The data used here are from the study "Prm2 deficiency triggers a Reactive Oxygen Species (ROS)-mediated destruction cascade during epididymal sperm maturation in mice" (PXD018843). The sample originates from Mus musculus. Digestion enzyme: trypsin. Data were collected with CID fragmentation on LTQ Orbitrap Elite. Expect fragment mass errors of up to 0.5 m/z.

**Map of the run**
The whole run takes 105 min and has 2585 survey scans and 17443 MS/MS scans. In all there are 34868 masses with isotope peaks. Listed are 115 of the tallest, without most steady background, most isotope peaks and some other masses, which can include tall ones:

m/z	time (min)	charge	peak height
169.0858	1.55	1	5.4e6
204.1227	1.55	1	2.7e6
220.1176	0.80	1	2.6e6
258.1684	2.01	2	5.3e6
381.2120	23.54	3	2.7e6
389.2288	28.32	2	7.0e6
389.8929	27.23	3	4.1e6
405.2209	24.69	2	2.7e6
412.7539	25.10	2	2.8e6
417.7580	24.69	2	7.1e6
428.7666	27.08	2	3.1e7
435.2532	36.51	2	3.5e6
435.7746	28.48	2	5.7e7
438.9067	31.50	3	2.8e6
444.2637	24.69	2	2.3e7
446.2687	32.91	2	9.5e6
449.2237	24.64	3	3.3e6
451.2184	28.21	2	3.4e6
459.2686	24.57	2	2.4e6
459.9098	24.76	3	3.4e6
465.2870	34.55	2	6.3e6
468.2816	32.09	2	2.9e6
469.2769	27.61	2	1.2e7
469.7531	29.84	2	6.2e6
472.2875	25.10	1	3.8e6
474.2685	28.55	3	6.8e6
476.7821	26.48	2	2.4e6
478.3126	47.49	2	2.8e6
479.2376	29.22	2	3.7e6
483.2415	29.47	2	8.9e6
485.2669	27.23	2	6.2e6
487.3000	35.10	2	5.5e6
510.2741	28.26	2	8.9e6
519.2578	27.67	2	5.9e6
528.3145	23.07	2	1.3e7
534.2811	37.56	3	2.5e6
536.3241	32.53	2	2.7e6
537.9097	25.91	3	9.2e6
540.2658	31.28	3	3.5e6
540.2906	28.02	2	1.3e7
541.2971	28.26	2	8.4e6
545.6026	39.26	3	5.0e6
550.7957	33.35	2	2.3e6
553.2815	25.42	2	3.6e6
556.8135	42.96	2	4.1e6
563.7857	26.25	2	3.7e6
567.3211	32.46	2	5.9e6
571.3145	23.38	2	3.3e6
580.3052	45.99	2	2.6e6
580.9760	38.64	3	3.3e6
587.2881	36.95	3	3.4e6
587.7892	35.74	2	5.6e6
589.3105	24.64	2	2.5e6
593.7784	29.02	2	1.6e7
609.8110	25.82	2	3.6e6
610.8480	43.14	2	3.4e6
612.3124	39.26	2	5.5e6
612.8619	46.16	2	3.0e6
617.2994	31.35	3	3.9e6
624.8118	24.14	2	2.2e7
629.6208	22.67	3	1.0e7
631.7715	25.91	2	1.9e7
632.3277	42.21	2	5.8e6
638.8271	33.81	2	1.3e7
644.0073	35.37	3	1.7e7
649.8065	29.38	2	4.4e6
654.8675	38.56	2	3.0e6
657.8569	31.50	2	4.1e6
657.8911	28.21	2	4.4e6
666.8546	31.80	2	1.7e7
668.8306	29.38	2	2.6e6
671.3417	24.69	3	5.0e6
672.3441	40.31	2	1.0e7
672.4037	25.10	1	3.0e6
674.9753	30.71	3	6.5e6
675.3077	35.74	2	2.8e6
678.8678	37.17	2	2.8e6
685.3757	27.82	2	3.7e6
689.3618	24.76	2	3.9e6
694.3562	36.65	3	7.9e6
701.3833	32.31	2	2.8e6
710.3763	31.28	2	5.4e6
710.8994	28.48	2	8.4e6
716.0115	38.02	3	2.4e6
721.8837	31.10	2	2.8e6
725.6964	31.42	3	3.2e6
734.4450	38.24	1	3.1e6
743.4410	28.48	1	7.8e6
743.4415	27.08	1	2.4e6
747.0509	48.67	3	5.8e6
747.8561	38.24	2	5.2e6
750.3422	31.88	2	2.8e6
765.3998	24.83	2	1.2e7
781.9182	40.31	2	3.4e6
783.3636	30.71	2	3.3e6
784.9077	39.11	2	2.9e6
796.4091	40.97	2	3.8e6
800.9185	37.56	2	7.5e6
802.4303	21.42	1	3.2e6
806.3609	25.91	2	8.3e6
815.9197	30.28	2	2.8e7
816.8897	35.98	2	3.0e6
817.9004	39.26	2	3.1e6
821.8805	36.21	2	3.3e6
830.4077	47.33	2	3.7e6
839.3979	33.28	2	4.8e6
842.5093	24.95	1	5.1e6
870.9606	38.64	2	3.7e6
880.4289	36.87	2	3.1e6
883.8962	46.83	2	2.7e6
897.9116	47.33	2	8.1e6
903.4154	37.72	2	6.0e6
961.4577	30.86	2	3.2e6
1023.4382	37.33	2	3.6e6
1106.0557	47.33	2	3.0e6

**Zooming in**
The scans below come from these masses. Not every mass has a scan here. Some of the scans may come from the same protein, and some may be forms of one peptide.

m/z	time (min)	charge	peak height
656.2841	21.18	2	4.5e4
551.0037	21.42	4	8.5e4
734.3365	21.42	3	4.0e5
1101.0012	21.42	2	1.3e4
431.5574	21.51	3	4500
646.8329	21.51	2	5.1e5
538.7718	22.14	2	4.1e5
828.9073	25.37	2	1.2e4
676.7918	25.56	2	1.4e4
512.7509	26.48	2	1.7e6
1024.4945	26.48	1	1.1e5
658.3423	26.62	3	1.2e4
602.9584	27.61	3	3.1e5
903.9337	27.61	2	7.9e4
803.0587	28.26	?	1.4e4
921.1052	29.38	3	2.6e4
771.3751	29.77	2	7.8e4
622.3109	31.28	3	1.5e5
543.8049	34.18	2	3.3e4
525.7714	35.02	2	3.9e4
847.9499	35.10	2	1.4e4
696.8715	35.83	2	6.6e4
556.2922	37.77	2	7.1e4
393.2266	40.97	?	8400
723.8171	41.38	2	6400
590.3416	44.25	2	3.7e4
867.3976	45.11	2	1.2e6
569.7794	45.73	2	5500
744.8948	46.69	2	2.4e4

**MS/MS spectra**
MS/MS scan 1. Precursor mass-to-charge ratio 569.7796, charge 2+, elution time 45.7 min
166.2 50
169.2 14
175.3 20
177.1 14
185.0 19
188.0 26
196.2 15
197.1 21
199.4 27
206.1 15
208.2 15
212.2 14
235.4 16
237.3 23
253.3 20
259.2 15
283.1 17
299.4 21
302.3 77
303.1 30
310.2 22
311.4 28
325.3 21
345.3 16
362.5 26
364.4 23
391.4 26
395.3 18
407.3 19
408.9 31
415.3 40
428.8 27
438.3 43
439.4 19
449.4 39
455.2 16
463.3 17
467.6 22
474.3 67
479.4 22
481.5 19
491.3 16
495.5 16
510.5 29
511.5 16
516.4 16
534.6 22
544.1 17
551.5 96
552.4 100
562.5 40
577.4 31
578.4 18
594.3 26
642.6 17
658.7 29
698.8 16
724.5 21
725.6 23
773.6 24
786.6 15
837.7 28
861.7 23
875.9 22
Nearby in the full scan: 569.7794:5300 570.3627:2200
Match: SDVIFWESR - 90%
Source protein: Coiled-coil domain-containing protein 42 (Ccdc42, Q5SV66)
Fragment ions: b3 at 302.3, b5 at 562.5, b4 at 415.3, y4 at 577.4, y3 at 391.4, y5 at 724.5, y1 or a2 at 175.3

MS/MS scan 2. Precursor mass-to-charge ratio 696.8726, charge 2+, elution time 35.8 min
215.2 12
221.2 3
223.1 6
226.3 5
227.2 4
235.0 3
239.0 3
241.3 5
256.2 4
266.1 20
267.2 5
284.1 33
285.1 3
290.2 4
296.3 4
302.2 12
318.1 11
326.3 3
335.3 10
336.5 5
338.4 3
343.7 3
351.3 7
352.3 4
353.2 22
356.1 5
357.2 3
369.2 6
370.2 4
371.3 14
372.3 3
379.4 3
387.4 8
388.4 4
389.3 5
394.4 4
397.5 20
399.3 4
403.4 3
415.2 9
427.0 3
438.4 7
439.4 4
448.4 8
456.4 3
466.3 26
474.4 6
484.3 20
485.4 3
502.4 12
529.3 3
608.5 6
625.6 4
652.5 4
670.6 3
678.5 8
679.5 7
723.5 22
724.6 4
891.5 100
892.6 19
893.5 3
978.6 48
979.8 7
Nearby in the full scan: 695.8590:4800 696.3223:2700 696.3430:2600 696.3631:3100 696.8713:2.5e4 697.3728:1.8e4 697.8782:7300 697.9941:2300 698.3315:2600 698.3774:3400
Match: LSTISPAPSFGSTK - 90%
Source protein: Selenoprotein V (Selenov, A0ACD6B597)
Fragment ions: y9 at 891.5, y10 at 978.6, b3-H2O at 284.1, y7 at 723.5, y7-H2O 2+ at 353.2, b5-H2O at 484.3, b4-H2O at 397.5, y9 isotope at 892.6, b3 at 302.2, b5 at 502.4, y3 at 335.3, b4 at 415.2, a4 at 387.4, y10 isotope at 979.8, a5 at 474.4, y7 isotope at 724.6, b7-H2O at 652.5, b7 at 670.6

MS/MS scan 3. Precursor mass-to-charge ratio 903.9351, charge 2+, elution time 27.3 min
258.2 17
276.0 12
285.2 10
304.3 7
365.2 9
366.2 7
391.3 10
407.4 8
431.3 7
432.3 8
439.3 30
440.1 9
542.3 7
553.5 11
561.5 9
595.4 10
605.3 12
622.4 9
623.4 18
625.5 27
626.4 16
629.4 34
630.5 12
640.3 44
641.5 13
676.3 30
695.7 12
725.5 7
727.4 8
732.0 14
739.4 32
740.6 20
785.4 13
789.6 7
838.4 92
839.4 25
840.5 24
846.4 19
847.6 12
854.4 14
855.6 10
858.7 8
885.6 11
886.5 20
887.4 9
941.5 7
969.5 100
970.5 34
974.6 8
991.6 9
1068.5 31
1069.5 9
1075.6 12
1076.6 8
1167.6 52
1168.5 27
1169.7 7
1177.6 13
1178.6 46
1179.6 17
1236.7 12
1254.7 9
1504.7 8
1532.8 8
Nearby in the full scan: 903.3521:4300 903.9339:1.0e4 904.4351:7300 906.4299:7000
Match: TQDQRPQDVVSNYEK - 99%
Source protein: Mitochondria-eating protein (Spata18, Q0P557)
Fragment ions: b8 at 969.5, y7 at 838.4, b10 at 1167.6, y10 at 1178.6, y5 at 640.3, b5 at 629.4, b8 isotope at 970.5, y6 at 739.4, b9 at 1068.5, y3 at 439.3, b10 isotope at 1168.5, y7 isotope at 839.4, y6 isotope at 740.6, y2-H2O at 258.2, y10 isotope at 1179.6, y12 2+ at 732.0, b7 at 854.4, y5 isotope at 641.5, b5 isotope at 630.5, b11-H2O at 1236.7, b7 isotope at 855.6, b9 isotope at 1069.5, b11 at 1254.7, y3 isotope at 440.1, a8 at 941.5, y13 2+ at 789.6

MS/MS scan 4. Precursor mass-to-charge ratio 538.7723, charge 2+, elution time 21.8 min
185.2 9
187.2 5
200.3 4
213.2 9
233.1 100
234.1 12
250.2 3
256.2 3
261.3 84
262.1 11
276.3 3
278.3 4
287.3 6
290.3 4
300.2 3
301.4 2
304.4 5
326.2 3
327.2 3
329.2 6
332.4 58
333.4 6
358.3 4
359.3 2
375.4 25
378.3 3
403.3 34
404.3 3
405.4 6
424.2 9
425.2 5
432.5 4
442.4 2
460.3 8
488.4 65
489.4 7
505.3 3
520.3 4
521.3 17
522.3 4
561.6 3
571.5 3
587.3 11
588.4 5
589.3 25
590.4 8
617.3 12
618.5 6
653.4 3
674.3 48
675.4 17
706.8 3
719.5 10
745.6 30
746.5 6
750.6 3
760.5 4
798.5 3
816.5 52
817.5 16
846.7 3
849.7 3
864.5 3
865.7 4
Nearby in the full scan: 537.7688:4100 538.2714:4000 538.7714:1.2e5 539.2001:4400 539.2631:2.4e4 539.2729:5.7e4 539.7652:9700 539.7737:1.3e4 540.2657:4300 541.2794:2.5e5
Match: FLAAGEPSER - 99%
Source protein: Secretory carrier-associated membrane protein (Scamp2, A0A1L1SUU4)
Fragment ions: a2 at 233.1, b2 at 261.3, y4 at 488.4, b3 at 332.4, y8 at 816.5, y6 at 674.3, b4 at 403.3, y7 at 745.6, b6 at 589.3, a4 at 375.4, y6 isotope at 675.4, y8 isotope at 817.5, y5 at 617.3, b6 isotope at 590.4, b5 at 460.3, y4 isotope at 489.4, y7 isotope at 746.5, b4 isotope at 404.3, y8-H2O at 798.5, b5-H2O at 442.4

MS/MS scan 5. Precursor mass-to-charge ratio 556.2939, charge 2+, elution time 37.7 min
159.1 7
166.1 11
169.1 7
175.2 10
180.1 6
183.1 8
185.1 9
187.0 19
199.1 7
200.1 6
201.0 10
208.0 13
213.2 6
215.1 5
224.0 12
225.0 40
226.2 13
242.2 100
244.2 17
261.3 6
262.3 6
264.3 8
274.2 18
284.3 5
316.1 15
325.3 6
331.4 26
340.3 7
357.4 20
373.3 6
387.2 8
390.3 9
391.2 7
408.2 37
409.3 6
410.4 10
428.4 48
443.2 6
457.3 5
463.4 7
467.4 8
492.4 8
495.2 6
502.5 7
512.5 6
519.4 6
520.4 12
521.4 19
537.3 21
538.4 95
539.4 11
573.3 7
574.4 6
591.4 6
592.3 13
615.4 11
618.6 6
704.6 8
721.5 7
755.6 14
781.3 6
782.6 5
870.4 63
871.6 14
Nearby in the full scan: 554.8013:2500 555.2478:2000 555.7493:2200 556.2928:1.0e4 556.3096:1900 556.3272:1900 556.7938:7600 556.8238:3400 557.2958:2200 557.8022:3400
Match: LQDYAIFNK - 99%
Source protein: Coiled-coil domain-containing protein 42 (Ccdc42, Q5SV66)
Fragment ions: b2 at 242.2, y7 at 870.4, b2-NH3 at 225.0, y3 at 408.2, b3 at 357.4, y4 at 521.4, y2-NH3 at 244.2, y6 at 755.6, y7 isotope at 871.6, y5 at 592.3, b4 at 520.4, b2-H2O at 224.0, y3-H2O at 390.3, b6 at 704.6, b5-H2O at 573.3, b3-NH3 at 340.3, b5 at 591.4, y3 isotope at 409.3

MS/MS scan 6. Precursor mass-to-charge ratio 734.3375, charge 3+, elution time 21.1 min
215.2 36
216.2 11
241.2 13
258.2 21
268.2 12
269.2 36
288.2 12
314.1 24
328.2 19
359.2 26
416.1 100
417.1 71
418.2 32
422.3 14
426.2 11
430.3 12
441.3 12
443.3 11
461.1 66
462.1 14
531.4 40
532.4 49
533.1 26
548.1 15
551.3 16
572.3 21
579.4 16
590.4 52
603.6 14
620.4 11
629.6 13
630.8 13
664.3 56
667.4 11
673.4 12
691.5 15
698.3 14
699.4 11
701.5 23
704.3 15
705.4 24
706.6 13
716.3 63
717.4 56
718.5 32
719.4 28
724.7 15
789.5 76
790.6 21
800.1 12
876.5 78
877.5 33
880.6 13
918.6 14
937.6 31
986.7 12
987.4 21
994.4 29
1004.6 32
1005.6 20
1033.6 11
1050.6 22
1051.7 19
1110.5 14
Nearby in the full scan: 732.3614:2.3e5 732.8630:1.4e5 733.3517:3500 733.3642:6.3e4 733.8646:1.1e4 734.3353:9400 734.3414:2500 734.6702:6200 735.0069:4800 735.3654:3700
Match: TLVSM[+15.9949]HHDLM[+15.9949]QSAQEGQEK - 99%
Source protein: Coiled-coil domain-containing protein 42 (Ccdc42, Q5SV66)
Fragment ions: y8 at 876.5, y7 at 789.5, y4 at 461.1, y5 at 590.4, b2 at 215.2, y8 isotope at 877.5, y9 at 1004.6, y6 at 718.5, b8 at 937.6, b9 or y18 2+ at 1050.6, y7 isotope at 790.6, y9 isotope at 1005.6, y4 isotope at 462.1, y4-H2O at 443.3, b6-H2O at 667.4

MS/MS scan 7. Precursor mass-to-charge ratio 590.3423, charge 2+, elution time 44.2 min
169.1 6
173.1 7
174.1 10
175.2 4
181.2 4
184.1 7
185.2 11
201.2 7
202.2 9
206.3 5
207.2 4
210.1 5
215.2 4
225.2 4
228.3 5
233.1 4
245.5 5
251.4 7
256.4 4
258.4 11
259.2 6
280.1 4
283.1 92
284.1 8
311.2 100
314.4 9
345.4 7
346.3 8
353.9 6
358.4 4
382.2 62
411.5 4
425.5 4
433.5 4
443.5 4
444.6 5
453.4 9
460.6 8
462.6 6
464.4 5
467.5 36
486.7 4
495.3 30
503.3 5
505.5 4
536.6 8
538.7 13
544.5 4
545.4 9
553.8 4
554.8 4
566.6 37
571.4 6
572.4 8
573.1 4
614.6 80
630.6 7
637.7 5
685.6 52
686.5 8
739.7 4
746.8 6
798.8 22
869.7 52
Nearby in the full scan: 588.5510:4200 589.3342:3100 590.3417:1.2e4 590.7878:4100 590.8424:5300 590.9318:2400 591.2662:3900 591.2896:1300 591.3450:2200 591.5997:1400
Match: FYALAPVATVK - 95%
Source protein: Gastric triacylglycerol lipase (Lipf, Q9CPP7)
Fragment ions: b2 at 311.2, a2 at 283.1, y6 at 614.6, b3 at 382.2, y9 at 869.7, y7 at 685.6, b5 at 566.6, b4 at 495.3, y8 at 798.8, y7 isotope at 686.5, y2-H2O at 228.3

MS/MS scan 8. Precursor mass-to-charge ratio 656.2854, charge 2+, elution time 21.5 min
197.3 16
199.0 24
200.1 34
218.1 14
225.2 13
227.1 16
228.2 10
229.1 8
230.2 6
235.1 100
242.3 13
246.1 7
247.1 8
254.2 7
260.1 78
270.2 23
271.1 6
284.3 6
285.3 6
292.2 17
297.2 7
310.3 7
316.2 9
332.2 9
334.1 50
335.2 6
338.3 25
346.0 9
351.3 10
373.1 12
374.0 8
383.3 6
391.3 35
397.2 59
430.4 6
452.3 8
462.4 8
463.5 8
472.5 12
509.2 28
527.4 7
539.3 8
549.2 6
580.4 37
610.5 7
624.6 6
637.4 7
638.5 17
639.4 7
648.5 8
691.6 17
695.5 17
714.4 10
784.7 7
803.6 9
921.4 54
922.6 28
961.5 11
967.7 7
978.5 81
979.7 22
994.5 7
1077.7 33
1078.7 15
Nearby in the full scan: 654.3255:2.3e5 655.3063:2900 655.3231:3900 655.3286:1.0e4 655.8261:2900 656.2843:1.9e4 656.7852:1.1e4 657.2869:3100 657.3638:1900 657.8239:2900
Match: SM[+15.9949]VGPEDAGNYR - 99%
Source protein: Izumo sperm-egg fusion protein 1 (Izumo1, Q9D9J7)
Fragment ions: b2 at 235.1, y9 at 978.5, y8 at 921.4, b3 at 334.1, y5 at 580.4, b4 at 391.3, y10 at 1077.7, y4 at 509.2, y8 isotope at 922.6, y2 at 338.3, y9 isotope at 979.7, y6 at 695.5, y10 isotope at 1078.7, b4-H2O at 373.1, y9-NH3 at 961.5, b7-H2O at 714.4, b3-H2O at 316.2, b8 at 803.6, y10 2+ at 539.3, y3 at 452.3

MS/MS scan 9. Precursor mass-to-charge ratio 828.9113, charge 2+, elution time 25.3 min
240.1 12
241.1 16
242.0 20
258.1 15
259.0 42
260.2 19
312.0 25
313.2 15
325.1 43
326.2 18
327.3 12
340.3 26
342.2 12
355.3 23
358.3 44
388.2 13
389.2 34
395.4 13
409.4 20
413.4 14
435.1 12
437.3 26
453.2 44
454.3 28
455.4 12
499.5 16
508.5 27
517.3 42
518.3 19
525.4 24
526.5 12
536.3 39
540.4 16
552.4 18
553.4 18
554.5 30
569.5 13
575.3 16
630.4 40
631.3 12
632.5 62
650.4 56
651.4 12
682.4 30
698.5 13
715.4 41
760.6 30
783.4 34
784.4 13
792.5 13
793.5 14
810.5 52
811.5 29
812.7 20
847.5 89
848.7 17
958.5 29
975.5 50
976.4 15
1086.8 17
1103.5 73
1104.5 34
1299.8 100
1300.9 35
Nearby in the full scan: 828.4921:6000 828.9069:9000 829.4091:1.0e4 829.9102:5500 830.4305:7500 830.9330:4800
Match: EEVPVQQSQDEQIK - 99%
Source protein: Membrane-spanning 4-domains, subfamily A, member 14 (Ms4a14, A0A087WSD2)
Fragment ions: y11 at 1299.8, y7 at 847.5, y9 at 1103.5, y5 at 632.5, y11 2+ at 650.4, b7 at 810.5, y8 at 975.5, b3 at 358.3, y4 at 517.3, b2 at 259.0, b5-H2O at 536.3, y11 isotope at 1300.9, y9 isotope at 1104.5, b6 at 682.4, b5 at 554.5, y6 at 760.6, y8-NH3 at 958.5, b7 isotope at 811.5, b4-H2O at 437.3, b3-H2O at 340.3, y4 isotope at 518.3, y9 2+ at 552.4, y7 isotope at 848.7, b2-H2O at 241.1, y8 isotope at 976.4, b7-NH3 at 793.5, b7-H2O at 792.5, y3 at 388.2

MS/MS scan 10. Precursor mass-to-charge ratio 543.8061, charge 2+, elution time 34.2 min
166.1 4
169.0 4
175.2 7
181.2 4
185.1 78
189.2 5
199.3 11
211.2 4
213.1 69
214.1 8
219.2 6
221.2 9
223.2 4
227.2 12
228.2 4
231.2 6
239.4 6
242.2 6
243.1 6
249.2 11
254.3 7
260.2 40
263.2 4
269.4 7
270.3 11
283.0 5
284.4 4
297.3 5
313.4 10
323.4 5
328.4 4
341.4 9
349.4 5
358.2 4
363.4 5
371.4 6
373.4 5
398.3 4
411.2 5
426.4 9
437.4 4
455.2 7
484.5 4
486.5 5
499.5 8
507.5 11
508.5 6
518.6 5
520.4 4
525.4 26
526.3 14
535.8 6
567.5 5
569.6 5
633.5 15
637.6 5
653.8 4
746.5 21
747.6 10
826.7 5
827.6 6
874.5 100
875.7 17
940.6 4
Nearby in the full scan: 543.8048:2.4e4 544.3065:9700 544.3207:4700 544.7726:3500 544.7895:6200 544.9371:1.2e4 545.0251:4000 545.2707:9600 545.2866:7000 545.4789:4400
Match: LVGAIDEEIK - 99%
Source protein: Selenoprotein V (Selenov, A0ACD6B597)
Fragment ions: y8 at 874.5, a2 at 185.1, b2 at 213.1, y2 at 260.2, y6 at 746.5, y8 isotope at 875.7, y5 at 633.5, b3 at 270.3, a4 at 313.4, y6 isotope at 747.6, a5 at 426.4, b4 at 341.4, b8 at 827.6, y3-H2O at 371.4, b6 at 569.6, b4-H2O at 323.4, b9 at 940.6

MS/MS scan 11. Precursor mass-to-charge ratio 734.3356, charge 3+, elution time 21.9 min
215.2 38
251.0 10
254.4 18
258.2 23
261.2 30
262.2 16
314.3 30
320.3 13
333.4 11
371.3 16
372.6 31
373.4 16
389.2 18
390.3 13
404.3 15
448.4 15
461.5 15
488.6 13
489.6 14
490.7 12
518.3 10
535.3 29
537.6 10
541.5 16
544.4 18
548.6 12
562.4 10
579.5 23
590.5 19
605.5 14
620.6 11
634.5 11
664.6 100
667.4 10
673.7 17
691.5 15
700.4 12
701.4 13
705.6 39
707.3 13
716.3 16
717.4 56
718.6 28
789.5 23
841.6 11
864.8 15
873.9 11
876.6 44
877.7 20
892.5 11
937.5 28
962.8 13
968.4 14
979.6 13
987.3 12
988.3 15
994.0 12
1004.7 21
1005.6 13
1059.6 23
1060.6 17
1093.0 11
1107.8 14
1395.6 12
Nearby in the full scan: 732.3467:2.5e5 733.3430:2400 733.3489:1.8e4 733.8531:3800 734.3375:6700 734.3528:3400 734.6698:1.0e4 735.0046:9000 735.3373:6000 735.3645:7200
The same precursor as scan 6. Recurring here: that scan's b2, b8, y4, y5, y7, y8 and y9.
Match: TLVSM[+15.9949]HHDLM[+15.9949]QSAQEGQEK - 99%
Source protein: Coiled-coil domain-containing protein 42 (Ccdc42, Q5SV66)
Fragment ions: y8 at 876.6, b2 at 215.2, b3 at 314.3, b8 at 937.5, y2-H2O at 258.2, y7 at 789.5, y9 at 1004.7, y8 isotope at 877.7, y5 at 590.5, y3 at 404.3, y4 at 461.5, b12 2+ at 707.3, y9 isotope at 1005.6, y6-NH3 at 701.4, y6-H2O at 700.4, b5 at 548.6, y17 2+ at 994.0, b6-H2O at 667.4

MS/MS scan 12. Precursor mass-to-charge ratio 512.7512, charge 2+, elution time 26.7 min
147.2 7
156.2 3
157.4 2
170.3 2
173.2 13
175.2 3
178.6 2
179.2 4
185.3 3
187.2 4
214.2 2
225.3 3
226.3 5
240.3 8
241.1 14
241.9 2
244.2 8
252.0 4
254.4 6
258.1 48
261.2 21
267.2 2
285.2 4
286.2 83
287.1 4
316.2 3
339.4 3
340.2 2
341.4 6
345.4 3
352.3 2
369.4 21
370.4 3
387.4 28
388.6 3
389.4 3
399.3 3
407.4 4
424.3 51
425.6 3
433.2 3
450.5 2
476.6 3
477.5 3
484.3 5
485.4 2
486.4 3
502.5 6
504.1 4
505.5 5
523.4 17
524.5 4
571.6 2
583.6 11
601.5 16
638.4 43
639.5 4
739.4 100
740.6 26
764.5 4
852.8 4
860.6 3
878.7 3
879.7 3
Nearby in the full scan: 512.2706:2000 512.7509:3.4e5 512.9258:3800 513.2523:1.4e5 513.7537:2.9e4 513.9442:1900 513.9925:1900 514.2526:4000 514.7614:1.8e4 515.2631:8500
Match: DGLTDVYNK - 99%
Source protein: Acetyl-CoA acetyltransferase, mitochondrial (Acat1, Q8QZT1)
Fragment ions: y6 at 739.4, b3 at 286.2, y3 at 424.3, a3 at 258.1, y5 at 638.4, b4 at 387.4, y6 isotope at 740.6, y2 at 261.2, y4 at 523.4, b6 at 601.5, b2 at 173.2, y2-NH3 at 244.2, y1 at 147.2, b5-H2O at 484.3, b7 at 764.5, y5 isotope at 639.5, y4 isotope at 524.5, b4 isotope at 388.6

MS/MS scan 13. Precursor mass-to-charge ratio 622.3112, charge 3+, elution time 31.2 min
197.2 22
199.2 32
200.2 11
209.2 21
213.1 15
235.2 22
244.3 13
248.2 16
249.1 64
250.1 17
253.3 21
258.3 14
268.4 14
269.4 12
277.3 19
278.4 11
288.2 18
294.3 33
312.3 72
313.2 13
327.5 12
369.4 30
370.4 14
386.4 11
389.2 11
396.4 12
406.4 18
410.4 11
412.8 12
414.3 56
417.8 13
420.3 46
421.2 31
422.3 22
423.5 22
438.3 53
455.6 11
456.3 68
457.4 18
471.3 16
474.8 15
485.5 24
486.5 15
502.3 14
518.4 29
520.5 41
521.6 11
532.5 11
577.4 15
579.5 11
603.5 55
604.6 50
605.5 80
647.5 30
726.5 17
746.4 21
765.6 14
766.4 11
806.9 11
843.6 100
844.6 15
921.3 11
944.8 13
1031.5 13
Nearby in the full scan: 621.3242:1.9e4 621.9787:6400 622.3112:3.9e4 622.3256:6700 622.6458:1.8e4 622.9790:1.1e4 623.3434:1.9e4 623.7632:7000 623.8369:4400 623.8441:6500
Match: YLHAPDHSTPVEETLR - 99%
Source protein: Aflatoxin B1 aldehyde reductase member 2 (Akr7a2, Q8CG76)
Fragment ions: y7 at 843.6, a2 at 249.1, b3 at 414.3, y5 at 647.5, y4 at 518.4, y6 at 746.4, b2 at 277.3, y2 at 288.2, y13 2+ at 726.5, y7 isotope at 844.6, y9 at 1031.5, b7 2+ at 417.8, a3 at 386.4, y3 at 389.2

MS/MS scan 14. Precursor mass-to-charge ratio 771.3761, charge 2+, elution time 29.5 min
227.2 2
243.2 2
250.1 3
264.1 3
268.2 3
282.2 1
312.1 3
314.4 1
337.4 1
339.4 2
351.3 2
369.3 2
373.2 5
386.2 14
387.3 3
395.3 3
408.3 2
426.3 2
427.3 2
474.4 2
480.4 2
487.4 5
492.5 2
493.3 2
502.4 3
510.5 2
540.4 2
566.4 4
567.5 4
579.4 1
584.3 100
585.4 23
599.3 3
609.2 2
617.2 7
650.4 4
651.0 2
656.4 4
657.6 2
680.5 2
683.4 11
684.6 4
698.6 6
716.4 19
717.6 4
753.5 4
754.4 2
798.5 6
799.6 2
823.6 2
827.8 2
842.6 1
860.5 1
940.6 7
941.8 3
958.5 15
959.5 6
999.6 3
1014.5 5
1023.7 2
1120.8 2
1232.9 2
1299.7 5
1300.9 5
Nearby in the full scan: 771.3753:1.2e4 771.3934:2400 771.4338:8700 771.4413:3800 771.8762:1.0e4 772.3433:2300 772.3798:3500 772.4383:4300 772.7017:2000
Match: EIPSTSEDVPTPNR - 99%
Source protein: Selenoprotein V (Selenov, A0ACD6B597)
Fragment ions: y5 at 584.3, y5 isotope at 585.4, a7 at 716.4, b9 at 958.5, y3 at 386.2, y6 at 683.4, b9-H2O at 940.6, y7 at 798.5, b9 isotope at 959.5, y9 at 1014.5, y4 at 487.4, y12 at 1299.7, y12 2+ at 650.4, y6 isotope at 684.6, y5-H2O at 566.4, y3 isotope at 387.3, b4 at 427.3, y7 isotope at 799.6

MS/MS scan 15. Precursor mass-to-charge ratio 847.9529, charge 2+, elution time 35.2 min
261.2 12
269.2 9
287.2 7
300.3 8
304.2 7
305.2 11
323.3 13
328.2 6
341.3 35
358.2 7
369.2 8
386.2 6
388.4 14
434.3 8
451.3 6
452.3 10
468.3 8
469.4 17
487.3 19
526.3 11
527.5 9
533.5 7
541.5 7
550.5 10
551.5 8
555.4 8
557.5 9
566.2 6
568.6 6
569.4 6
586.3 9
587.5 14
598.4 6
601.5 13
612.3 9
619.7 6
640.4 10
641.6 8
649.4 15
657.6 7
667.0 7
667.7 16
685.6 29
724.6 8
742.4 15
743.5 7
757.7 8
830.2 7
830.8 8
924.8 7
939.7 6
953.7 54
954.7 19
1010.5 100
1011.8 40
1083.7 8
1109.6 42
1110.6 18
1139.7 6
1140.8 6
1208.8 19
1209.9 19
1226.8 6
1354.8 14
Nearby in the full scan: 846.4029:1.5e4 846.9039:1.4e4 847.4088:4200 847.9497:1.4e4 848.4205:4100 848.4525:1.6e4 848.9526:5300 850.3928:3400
Match: TSAQVVVGPVSEAEPPK - 99%
Source protein: Calcium-binding tyrosine phosphorylation-regulated protein (Cabyr, Q9D424)
Fragment ions: y10 at 1010.5, y9 at 953.7, y11 at 1109.6, y3 at 341.3, b7 at 685.6, b5 at 487.3, y12 at 1208.8, y9 isotope at 954.7, y11 isotope at 1110.6, b5-H2O at 469.4, b7-H2O at 667.7, b8 at 742.4, b14 at 1354.8, b4 at 388.4, y3-H2O at 323.3, y4-H2O at 452.3, b6 at 586.3, b8-H2O at 724.6, y11 2+ at 555.4, y5 at 541.5, a7 at 657.6, b8 isotope at 743.5, b6-H2O at 568.6, b6-NH3 at 569.4

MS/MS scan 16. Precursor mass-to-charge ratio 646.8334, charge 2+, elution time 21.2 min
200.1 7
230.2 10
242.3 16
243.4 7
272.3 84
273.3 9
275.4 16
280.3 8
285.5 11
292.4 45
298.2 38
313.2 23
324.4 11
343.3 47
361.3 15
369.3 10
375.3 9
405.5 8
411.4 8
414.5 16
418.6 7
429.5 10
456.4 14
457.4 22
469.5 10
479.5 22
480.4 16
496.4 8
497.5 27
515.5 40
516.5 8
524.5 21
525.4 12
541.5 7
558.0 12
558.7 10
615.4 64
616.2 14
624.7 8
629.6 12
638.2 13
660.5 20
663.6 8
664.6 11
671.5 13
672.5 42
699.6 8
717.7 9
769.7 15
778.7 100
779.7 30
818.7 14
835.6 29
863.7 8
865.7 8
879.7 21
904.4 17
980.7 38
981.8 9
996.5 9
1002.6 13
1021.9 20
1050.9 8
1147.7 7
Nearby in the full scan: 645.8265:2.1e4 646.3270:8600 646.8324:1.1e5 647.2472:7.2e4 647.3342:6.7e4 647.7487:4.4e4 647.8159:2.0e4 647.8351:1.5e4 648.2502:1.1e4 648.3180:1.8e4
Match: ALQTTYGTNAPR - 99%
Source protein: Aflatoxin B1 aldehyde reductase member 2 (Akr7a2, Q8CG76)
Fragment ions: y7 at 778.7, y2 at 272.3, y6 at 615.4, y3 at 343.3, b5 at 515.5, y9 at 980.7, y7 isotope at 779.7, b5-H2O at 497.5, b3 at 313.2, y4 at 457.4, y8 at 879.7, b6-H2O at 660.5, b4 at 414.5, y6 isotope at 616.2, b8-H2O at 818.7, p-H2O 2+ at 638.2, a3 at 285.5, y5 at 558.7, y9 isotope at 981.8, b5 isotope at 516.5, y5-NH3 at 541.5

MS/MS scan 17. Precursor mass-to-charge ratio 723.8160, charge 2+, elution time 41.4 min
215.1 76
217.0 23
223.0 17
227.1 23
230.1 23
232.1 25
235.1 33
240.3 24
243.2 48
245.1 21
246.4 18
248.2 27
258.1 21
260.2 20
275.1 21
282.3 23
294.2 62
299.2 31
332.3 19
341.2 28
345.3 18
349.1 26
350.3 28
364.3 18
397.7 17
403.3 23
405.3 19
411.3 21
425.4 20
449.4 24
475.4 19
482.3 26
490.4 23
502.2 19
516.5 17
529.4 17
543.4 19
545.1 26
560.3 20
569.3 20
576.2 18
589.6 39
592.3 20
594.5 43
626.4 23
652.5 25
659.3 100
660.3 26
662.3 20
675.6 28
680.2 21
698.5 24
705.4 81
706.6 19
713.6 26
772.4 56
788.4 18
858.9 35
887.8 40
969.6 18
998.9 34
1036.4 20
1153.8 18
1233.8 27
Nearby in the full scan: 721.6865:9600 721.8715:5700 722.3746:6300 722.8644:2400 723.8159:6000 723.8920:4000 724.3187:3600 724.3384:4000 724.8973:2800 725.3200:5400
Match: no reliable match

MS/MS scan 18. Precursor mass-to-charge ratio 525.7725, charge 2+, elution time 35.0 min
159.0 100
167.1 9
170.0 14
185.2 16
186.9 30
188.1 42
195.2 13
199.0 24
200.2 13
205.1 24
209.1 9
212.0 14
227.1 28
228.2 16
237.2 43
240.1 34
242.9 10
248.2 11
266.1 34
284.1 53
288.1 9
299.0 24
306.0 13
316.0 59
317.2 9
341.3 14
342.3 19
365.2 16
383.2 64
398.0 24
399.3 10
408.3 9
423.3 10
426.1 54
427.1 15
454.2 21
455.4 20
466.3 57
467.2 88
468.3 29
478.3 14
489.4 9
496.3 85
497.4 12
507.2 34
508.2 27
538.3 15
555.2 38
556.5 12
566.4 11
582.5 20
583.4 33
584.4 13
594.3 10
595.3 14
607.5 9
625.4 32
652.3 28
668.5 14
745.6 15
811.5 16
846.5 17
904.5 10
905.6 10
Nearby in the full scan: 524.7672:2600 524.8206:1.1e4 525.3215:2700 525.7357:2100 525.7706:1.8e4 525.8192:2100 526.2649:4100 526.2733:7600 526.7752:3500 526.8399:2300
Match: [-17.0265]-QQWEIVHK - 99%
Source protein: Radial spoke head protein 3 homolog A (Rsph3a, Q3UFY4) (or a close relative)
Fragment ions: Imm-W at 159.0, y4 at 496.3, y3 at 383.2, b3 at 426.1, y2 at 284.1, b4 at 555.2, y2-H2O at 266.1, b2 at 240.1, y5 at 625.4, y3-H2O at 365.2, y6 at 811.5, b3 isotope at 427.1, a2 at 212.0, y4 isotope at 497.4, b7 at 904.5

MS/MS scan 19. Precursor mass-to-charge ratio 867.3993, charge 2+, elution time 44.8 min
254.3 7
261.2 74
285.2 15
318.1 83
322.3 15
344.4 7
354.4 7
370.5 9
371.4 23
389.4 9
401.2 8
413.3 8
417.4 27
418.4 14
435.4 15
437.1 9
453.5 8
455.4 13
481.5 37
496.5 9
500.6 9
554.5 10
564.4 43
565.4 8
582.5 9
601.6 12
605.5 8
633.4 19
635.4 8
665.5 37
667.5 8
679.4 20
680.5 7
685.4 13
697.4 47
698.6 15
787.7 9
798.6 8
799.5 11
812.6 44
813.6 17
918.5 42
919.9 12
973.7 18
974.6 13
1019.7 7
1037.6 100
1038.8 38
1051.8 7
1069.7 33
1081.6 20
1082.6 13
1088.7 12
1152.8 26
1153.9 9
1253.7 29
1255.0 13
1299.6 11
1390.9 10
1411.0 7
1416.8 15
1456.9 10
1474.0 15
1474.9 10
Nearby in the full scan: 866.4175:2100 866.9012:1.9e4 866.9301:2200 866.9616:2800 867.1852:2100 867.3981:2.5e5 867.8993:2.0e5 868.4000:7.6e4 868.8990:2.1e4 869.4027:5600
Match: none found

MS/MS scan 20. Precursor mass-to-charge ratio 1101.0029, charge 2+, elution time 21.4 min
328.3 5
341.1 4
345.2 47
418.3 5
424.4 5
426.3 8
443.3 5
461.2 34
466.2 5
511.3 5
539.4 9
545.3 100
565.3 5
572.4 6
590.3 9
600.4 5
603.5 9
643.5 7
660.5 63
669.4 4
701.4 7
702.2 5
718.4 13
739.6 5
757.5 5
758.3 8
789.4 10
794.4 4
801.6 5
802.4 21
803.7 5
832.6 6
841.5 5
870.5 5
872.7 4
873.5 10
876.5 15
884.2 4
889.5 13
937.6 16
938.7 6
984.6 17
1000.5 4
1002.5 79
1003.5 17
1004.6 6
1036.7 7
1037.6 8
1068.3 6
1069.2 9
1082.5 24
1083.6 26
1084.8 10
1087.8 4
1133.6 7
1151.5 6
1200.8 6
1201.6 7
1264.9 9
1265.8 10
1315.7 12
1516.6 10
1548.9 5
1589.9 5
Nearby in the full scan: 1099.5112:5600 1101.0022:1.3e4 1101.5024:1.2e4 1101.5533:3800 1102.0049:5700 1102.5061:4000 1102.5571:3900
Same neutral mass as scan 6, in a different charge state and at about the same time. The peaks in common include scan 6's b8, y4, y5, y6, y7 and y8.
Match: TLVSM[+15.9949]HHDLM[+15.9949]QSAQEGQEK - 99%
Source protein: Coiled-coil domain-containing protein 42 (Ccdc42, Q5SV66)
Fragment ions: y4 at 461.2, b8 at 937.6, y8 at 876.5, y6 at 718.4, y7 at 789.4, y13 at 1516.6, y11 at 1264.9, y5 at 590.3, y6-NH3 at 701.4, y10-H2O at 1133.6, b8 isotope at 938.7, y5-H2O at 572.4, y10 at 1151.5, y4-H2O at 443.3, a7 at 794.4

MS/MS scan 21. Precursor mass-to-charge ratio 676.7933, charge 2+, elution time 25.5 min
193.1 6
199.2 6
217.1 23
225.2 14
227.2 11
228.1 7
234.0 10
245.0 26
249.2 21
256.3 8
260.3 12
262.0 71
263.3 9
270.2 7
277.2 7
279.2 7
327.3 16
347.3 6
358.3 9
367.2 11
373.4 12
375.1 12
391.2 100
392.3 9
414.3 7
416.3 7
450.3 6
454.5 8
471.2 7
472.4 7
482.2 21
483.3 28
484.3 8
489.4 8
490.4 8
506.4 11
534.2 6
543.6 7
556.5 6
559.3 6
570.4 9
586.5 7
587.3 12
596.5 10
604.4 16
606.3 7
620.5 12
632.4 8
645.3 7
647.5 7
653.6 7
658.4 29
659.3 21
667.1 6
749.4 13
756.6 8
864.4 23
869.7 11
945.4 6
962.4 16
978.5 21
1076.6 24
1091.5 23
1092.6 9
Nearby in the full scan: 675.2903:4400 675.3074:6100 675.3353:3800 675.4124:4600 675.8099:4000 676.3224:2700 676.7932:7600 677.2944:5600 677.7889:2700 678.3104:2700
Match: FNLNDENDPM[+15.9949]K - 99%
Source protein: Ppnx protein (4930519F16Rik, Q8K3S1)
Fragment ions: y3 at 391.2, b2 at 262.0, b2-NH3 at 245.0, y9 at 1091.5, y7 at 864.4, y8 at 978.5, b5 at 604.4, b8 at 962.4, y6 at 749.4, b3 at 375.1, b5-NH3 at 587.3, y3-H2O at 373.4, y5 at 620.5, y4 at 506.4, a2 at 234.0, b3-NH3 at 358.3, y9 isotope at 1092.6, y3 isotope at 392.3, b4 at 489.4, b5-H2O at 586.5, y2-NH3 at 277.2, b4-H2O at 471.2, a3 at 347.3, b8-NH3 at 945.4

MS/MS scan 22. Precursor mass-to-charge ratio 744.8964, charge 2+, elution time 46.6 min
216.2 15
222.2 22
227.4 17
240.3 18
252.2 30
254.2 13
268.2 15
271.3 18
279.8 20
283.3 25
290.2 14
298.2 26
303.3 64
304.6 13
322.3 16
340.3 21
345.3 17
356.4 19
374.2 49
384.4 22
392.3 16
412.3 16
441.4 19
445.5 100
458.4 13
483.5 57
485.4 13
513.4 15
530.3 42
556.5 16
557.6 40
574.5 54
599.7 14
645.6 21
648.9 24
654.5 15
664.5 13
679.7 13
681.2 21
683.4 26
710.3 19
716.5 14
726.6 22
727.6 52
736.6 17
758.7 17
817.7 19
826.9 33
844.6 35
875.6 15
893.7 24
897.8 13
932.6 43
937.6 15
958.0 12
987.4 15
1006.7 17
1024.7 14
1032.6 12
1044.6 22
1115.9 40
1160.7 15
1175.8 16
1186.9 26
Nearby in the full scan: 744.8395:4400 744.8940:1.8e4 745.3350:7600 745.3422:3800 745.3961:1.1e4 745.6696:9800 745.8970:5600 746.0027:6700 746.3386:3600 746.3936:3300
Match: GAAALVLM[+15.9949]TAEAAQR - 99%
Source protein: Acetyl-CoA acetyltransferase, mitochondrial (Acat1, Q8QZT1)
Fragment ions: y4 at 445.5, y2 at 303.3, b6 at 483.5, y5 at 574.5, b12 at 1115.9, b9 at 844.6, b13 at 1186.9, y8 at 893.7, b5 at 384.4, y6 or y12 2+ at 645.6, y13 2+ at 681.2, a5 or y3-H2O at 356.4, b4 at 271.3, y9 at 1006.7, y5-H2O at 556.5, y8-H2O at 875.6

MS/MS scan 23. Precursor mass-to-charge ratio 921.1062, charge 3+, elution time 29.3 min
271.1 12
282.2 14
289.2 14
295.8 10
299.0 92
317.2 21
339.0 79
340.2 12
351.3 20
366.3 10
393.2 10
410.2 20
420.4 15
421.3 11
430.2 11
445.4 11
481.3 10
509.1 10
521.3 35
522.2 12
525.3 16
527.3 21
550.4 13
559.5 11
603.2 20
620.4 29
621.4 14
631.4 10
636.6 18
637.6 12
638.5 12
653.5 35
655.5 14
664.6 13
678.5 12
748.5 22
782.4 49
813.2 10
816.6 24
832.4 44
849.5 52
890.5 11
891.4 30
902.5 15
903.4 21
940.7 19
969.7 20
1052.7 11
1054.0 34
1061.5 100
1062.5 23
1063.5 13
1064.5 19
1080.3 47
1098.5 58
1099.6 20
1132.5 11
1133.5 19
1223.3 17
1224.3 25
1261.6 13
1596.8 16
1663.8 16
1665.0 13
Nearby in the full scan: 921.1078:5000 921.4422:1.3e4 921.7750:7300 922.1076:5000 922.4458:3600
Match: ASSAPLQGEQEPPAHEAPDTQVTSASR - 99%
Source protein: Calcium-binding tyrosine phosphorylation-regulated protein (Cabyr, Q9D424)
Fragment ions: y10 at 1061.5, b11 at 1098.5, y8 at 849.5, y16 2+ at 832.4, y5 at 521.3, y20 2+ at 1054.0, y6 at 620.4, y10 isotope at 1062.5, y7 at 748.5, b6 at 527.3, b4 at 317.2, b11 isotope at 1099.6, y23 2+ at 1223.3, y16 at 1663.8, y4 at 420.4, b7 at 655.5, y6 isotope at 621.4, a4 at 289.2, y12 at 1261.6, y5 isotope at 522.2, y11 at 1132.5, b18-H2O 2+ at 890.5, y12 2+ at 631.4

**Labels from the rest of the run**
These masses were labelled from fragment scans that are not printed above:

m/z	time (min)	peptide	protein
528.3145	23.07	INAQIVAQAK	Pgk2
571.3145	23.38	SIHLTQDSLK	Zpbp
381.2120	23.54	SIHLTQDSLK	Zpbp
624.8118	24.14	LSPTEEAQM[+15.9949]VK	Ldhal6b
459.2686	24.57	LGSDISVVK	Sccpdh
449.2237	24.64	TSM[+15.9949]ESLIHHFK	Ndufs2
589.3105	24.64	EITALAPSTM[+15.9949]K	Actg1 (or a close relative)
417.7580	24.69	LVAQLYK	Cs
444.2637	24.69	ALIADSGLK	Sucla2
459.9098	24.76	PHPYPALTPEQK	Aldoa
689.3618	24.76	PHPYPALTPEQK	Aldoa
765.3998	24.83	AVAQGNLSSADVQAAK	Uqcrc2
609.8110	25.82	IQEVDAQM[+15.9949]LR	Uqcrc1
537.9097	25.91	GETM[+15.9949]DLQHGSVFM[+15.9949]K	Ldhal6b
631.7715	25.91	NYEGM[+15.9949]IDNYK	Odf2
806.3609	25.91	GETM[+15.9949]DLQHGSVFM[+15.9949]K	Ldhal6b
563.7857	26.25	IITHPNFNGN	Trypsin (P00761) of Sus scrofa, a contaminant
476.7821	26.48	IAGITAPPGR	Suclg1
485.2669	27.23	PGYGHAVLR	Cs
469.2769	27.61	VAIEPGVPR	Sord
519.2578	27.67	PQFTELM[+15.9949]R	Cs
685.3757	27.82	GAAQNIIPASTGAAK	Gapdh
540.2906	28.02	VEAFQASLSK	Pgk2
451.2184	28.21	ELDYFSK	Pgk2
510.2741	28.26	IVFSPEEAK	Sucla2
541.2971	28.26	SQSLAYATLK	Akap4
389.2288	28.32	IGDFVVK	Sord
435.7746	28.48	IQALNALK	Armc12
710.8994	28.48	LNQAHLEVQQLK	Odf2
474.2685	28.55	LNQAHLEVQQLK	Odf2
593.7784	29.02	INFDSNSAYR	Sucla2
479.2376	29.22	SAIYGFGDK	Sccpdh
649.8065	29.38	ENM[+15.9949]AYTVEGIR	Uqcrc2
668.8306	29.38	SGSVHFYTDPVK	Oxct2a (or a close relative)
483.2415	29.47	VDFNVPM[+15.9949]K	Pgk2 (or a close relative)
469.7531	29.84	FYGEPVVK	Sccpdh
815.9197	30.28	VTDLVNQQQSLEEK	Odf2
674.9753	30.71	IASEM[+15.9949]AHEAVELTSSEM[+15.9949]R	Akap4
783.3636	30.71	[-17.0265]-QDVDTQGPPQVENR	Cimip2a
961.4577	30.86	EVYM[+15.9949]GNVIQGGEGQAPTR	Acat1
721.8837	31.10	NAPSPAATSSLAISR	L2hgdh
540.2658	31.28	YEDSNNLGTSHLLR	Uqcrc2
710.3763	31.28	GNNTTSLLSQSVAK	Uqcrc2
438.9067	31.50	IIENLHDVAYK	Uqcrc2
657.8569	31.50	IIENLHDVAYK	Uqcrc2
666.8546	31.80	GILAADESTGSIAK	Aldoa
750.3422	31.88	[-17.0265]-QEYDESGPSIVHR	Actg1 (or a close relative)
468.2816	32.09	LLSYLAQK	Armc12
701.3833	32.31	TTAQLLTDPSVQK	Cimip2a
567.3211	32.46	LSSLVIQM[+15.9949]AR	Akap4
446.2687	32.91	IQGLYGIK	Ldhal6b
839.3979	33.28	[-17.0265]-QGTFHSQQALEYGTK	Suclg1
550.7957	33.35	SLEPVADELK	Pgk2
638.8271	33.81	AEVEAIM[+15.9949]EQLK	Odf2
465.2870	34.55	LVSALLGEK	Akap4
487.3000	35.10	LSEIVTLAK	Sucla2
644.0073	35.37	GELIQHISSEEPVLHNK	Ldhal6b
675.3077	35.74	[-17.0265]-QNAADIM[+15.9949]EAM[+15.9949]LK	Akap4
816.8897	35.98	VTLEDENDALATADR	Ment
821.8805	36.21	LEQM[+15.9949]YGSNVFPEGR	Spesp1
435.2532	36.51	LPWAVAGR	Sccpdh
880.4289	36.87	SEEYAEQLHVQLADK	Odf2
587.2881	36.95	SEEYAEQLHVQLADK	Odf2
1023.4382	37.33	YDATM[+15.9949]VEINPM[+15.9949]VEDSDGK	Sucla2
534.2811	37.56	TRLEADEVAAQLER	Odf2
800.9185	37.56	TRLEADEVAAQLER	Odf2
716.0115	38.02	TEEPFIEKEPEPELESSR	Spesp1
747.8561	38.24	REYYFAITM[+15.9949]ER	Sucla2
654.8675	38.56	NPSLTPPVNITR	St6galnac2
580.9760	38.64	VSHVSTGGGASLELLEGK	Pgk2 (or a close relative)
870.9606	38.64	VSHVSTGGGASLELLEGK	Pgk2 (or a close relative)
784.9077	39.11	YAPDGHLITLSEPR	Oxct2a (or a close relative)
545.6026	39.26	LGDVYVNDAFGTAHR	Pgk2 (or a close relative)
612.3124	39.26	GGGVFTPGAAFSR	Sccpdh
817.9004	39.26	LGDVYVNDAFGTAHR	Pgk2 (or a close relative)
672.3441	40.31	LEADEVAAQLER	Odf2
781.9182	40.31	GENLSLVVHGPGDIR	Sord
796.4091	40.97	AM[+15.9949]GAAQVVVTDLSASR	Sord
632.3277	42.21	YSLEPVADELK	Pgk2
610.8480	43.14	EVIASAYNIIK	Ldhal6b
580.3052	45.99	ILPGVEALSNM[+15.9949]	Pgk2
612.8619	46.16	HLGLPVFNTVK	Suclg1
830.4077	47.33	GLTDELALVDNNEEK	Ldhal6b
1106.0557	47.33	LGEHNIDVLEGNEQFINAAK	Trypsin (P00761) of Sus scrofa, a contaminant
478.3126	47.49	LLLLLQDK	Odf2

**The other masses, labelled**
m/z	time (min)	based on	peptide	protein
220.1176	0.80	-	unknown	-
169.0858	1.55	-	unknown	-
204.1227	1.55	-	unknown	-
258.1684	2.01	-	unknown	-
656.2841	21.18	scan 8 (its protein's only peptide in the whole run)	SM[+15.9949]VGPEDAGNYR	Izumo1 (rests on one peptide)
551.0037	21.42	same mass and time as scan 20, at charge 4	TLVSM[+15.9949]HHDLM[+15.9949]QSAQEGQEK	Ccdc42
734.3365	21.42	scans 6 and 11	TLVSM[+15.9949]HHDLM[+15.9949]QSAQEGQEK	Ccdc42
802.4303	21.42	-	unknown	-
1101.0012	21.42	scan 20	TLVSM[+15.9949]HHDLM[+15.9949]QSAQEGQEK	Ccdc42
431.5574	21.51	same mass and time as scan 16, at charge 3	ALQTTYGTNAPR	Akr7a2
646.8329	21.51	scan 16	ALQTTYGTNAPR	Akr7a2
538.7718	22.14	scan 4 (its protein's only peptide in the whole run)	FLAAGEPSER	Scamp2 (rests on one peptide)
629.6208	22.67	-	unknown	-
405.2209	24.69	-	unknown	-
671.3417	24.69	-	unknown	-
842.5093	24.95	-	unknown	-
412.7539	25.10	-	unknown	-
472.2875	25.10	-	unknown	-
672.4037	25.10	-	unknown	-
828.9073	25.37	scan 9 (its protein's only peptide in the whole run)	EEVPVQQSQDEQIK	Ms4a14 (rests on one peptide)
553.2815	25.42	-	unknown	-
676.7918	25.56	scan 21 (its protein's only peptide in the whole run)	FNLNDENDPM[+15.9949]K	Ppnx protein (Q8K3S1) (rests on one peptide)
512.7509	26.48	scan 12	DGLTDVYNK	Acat1
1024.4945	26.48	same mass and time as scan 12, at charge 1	DGLTDVYNK	Acat1
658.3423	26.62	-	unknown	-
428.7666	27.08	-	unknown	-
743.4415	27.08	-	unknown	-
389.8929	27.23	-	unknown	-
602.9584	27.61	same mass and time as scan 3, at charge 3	TQDQRPQDVVSNYEK	Spata18
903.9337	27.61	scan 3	TQDQRPQDVVSNYEK	Spata18
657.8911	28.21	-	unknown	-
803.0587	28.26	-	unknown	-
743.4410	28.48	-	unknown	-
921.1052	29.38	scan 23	ASSAPLQGEQEPPAHEAPDTQVTSASR	Cabyr
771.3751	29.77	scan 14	EIPSTSEDVPTPNR	Selenov
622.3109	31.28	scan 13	YLHAPDHSTPVEETLR	Akr7a2
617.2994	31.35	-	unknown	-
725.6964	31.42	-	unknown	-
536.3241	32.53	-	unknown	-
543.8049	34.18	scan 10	LVGAIDEEIK	Selenov
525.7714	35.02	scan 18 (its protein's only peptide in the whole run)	[-17.0265]-QQWEIVHK	Rsph3a (or a close relative) (rests on one peptide)
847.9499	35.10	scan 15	TSAQVVVGPVSEAEPPK	Cabyr
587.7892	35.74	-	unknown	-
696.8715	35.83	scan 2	LSTISPAPSFGSTK	Selenov
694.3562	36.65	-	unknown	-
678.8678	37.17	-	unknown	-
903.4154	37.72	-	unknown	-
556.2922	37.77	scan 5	LQDYAIFNK	Ccdc42
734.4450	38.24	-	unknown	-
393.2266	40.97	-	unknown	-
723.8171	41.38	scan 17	unknown	-
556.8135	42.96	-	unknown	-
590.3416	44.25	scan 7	FYALAPVATVK	Lipf
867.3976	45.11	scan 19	unknown	-
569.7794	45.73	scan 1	SDVIFWESR	Ccdc42
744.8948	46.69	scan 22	GAAALVLM[+15.9949]TAEAAQR	Acat1
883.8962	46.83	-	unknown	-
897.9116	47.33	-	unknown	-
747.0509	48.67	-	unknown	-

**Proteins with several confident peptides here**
- Scans 1, 5, 6, 11 and 20: 3 peptides of Coiled-coil domain-containing protein 42 (Ccdc42, Q5SV66). These scans cover residues 146-154, 177-195 and 233-241 of its 316 residues.
- Scans 2, 10 and 14: 3 peptides of Selenoprotein V (Selenov, A0ACD6B597). These scans cover residues 217-244 and 317-326 of its 328 residues.
- Scans 12 and 22: 2 peptides of Acetyl-CoA acetyltransferase, mitochondrial (Acat1, Q8QZT1). These scans cover residues 179-187 and 286-300 of its 424 residues.
- Scans 13 and 16: 2 peptides of Aflatoxin B1 aldehyde reductase member 2 (Akr7a2, Q8CG76). These scans cover residues 147-162 and 287-298 of its 367 residues.
- Scans 15 and 23: 2 peptides of Calcium-binding tyrosine phosphorylation-regulated protein (Cabyr, Q9D424). These scans cover residues 238-281 of its 453 residues.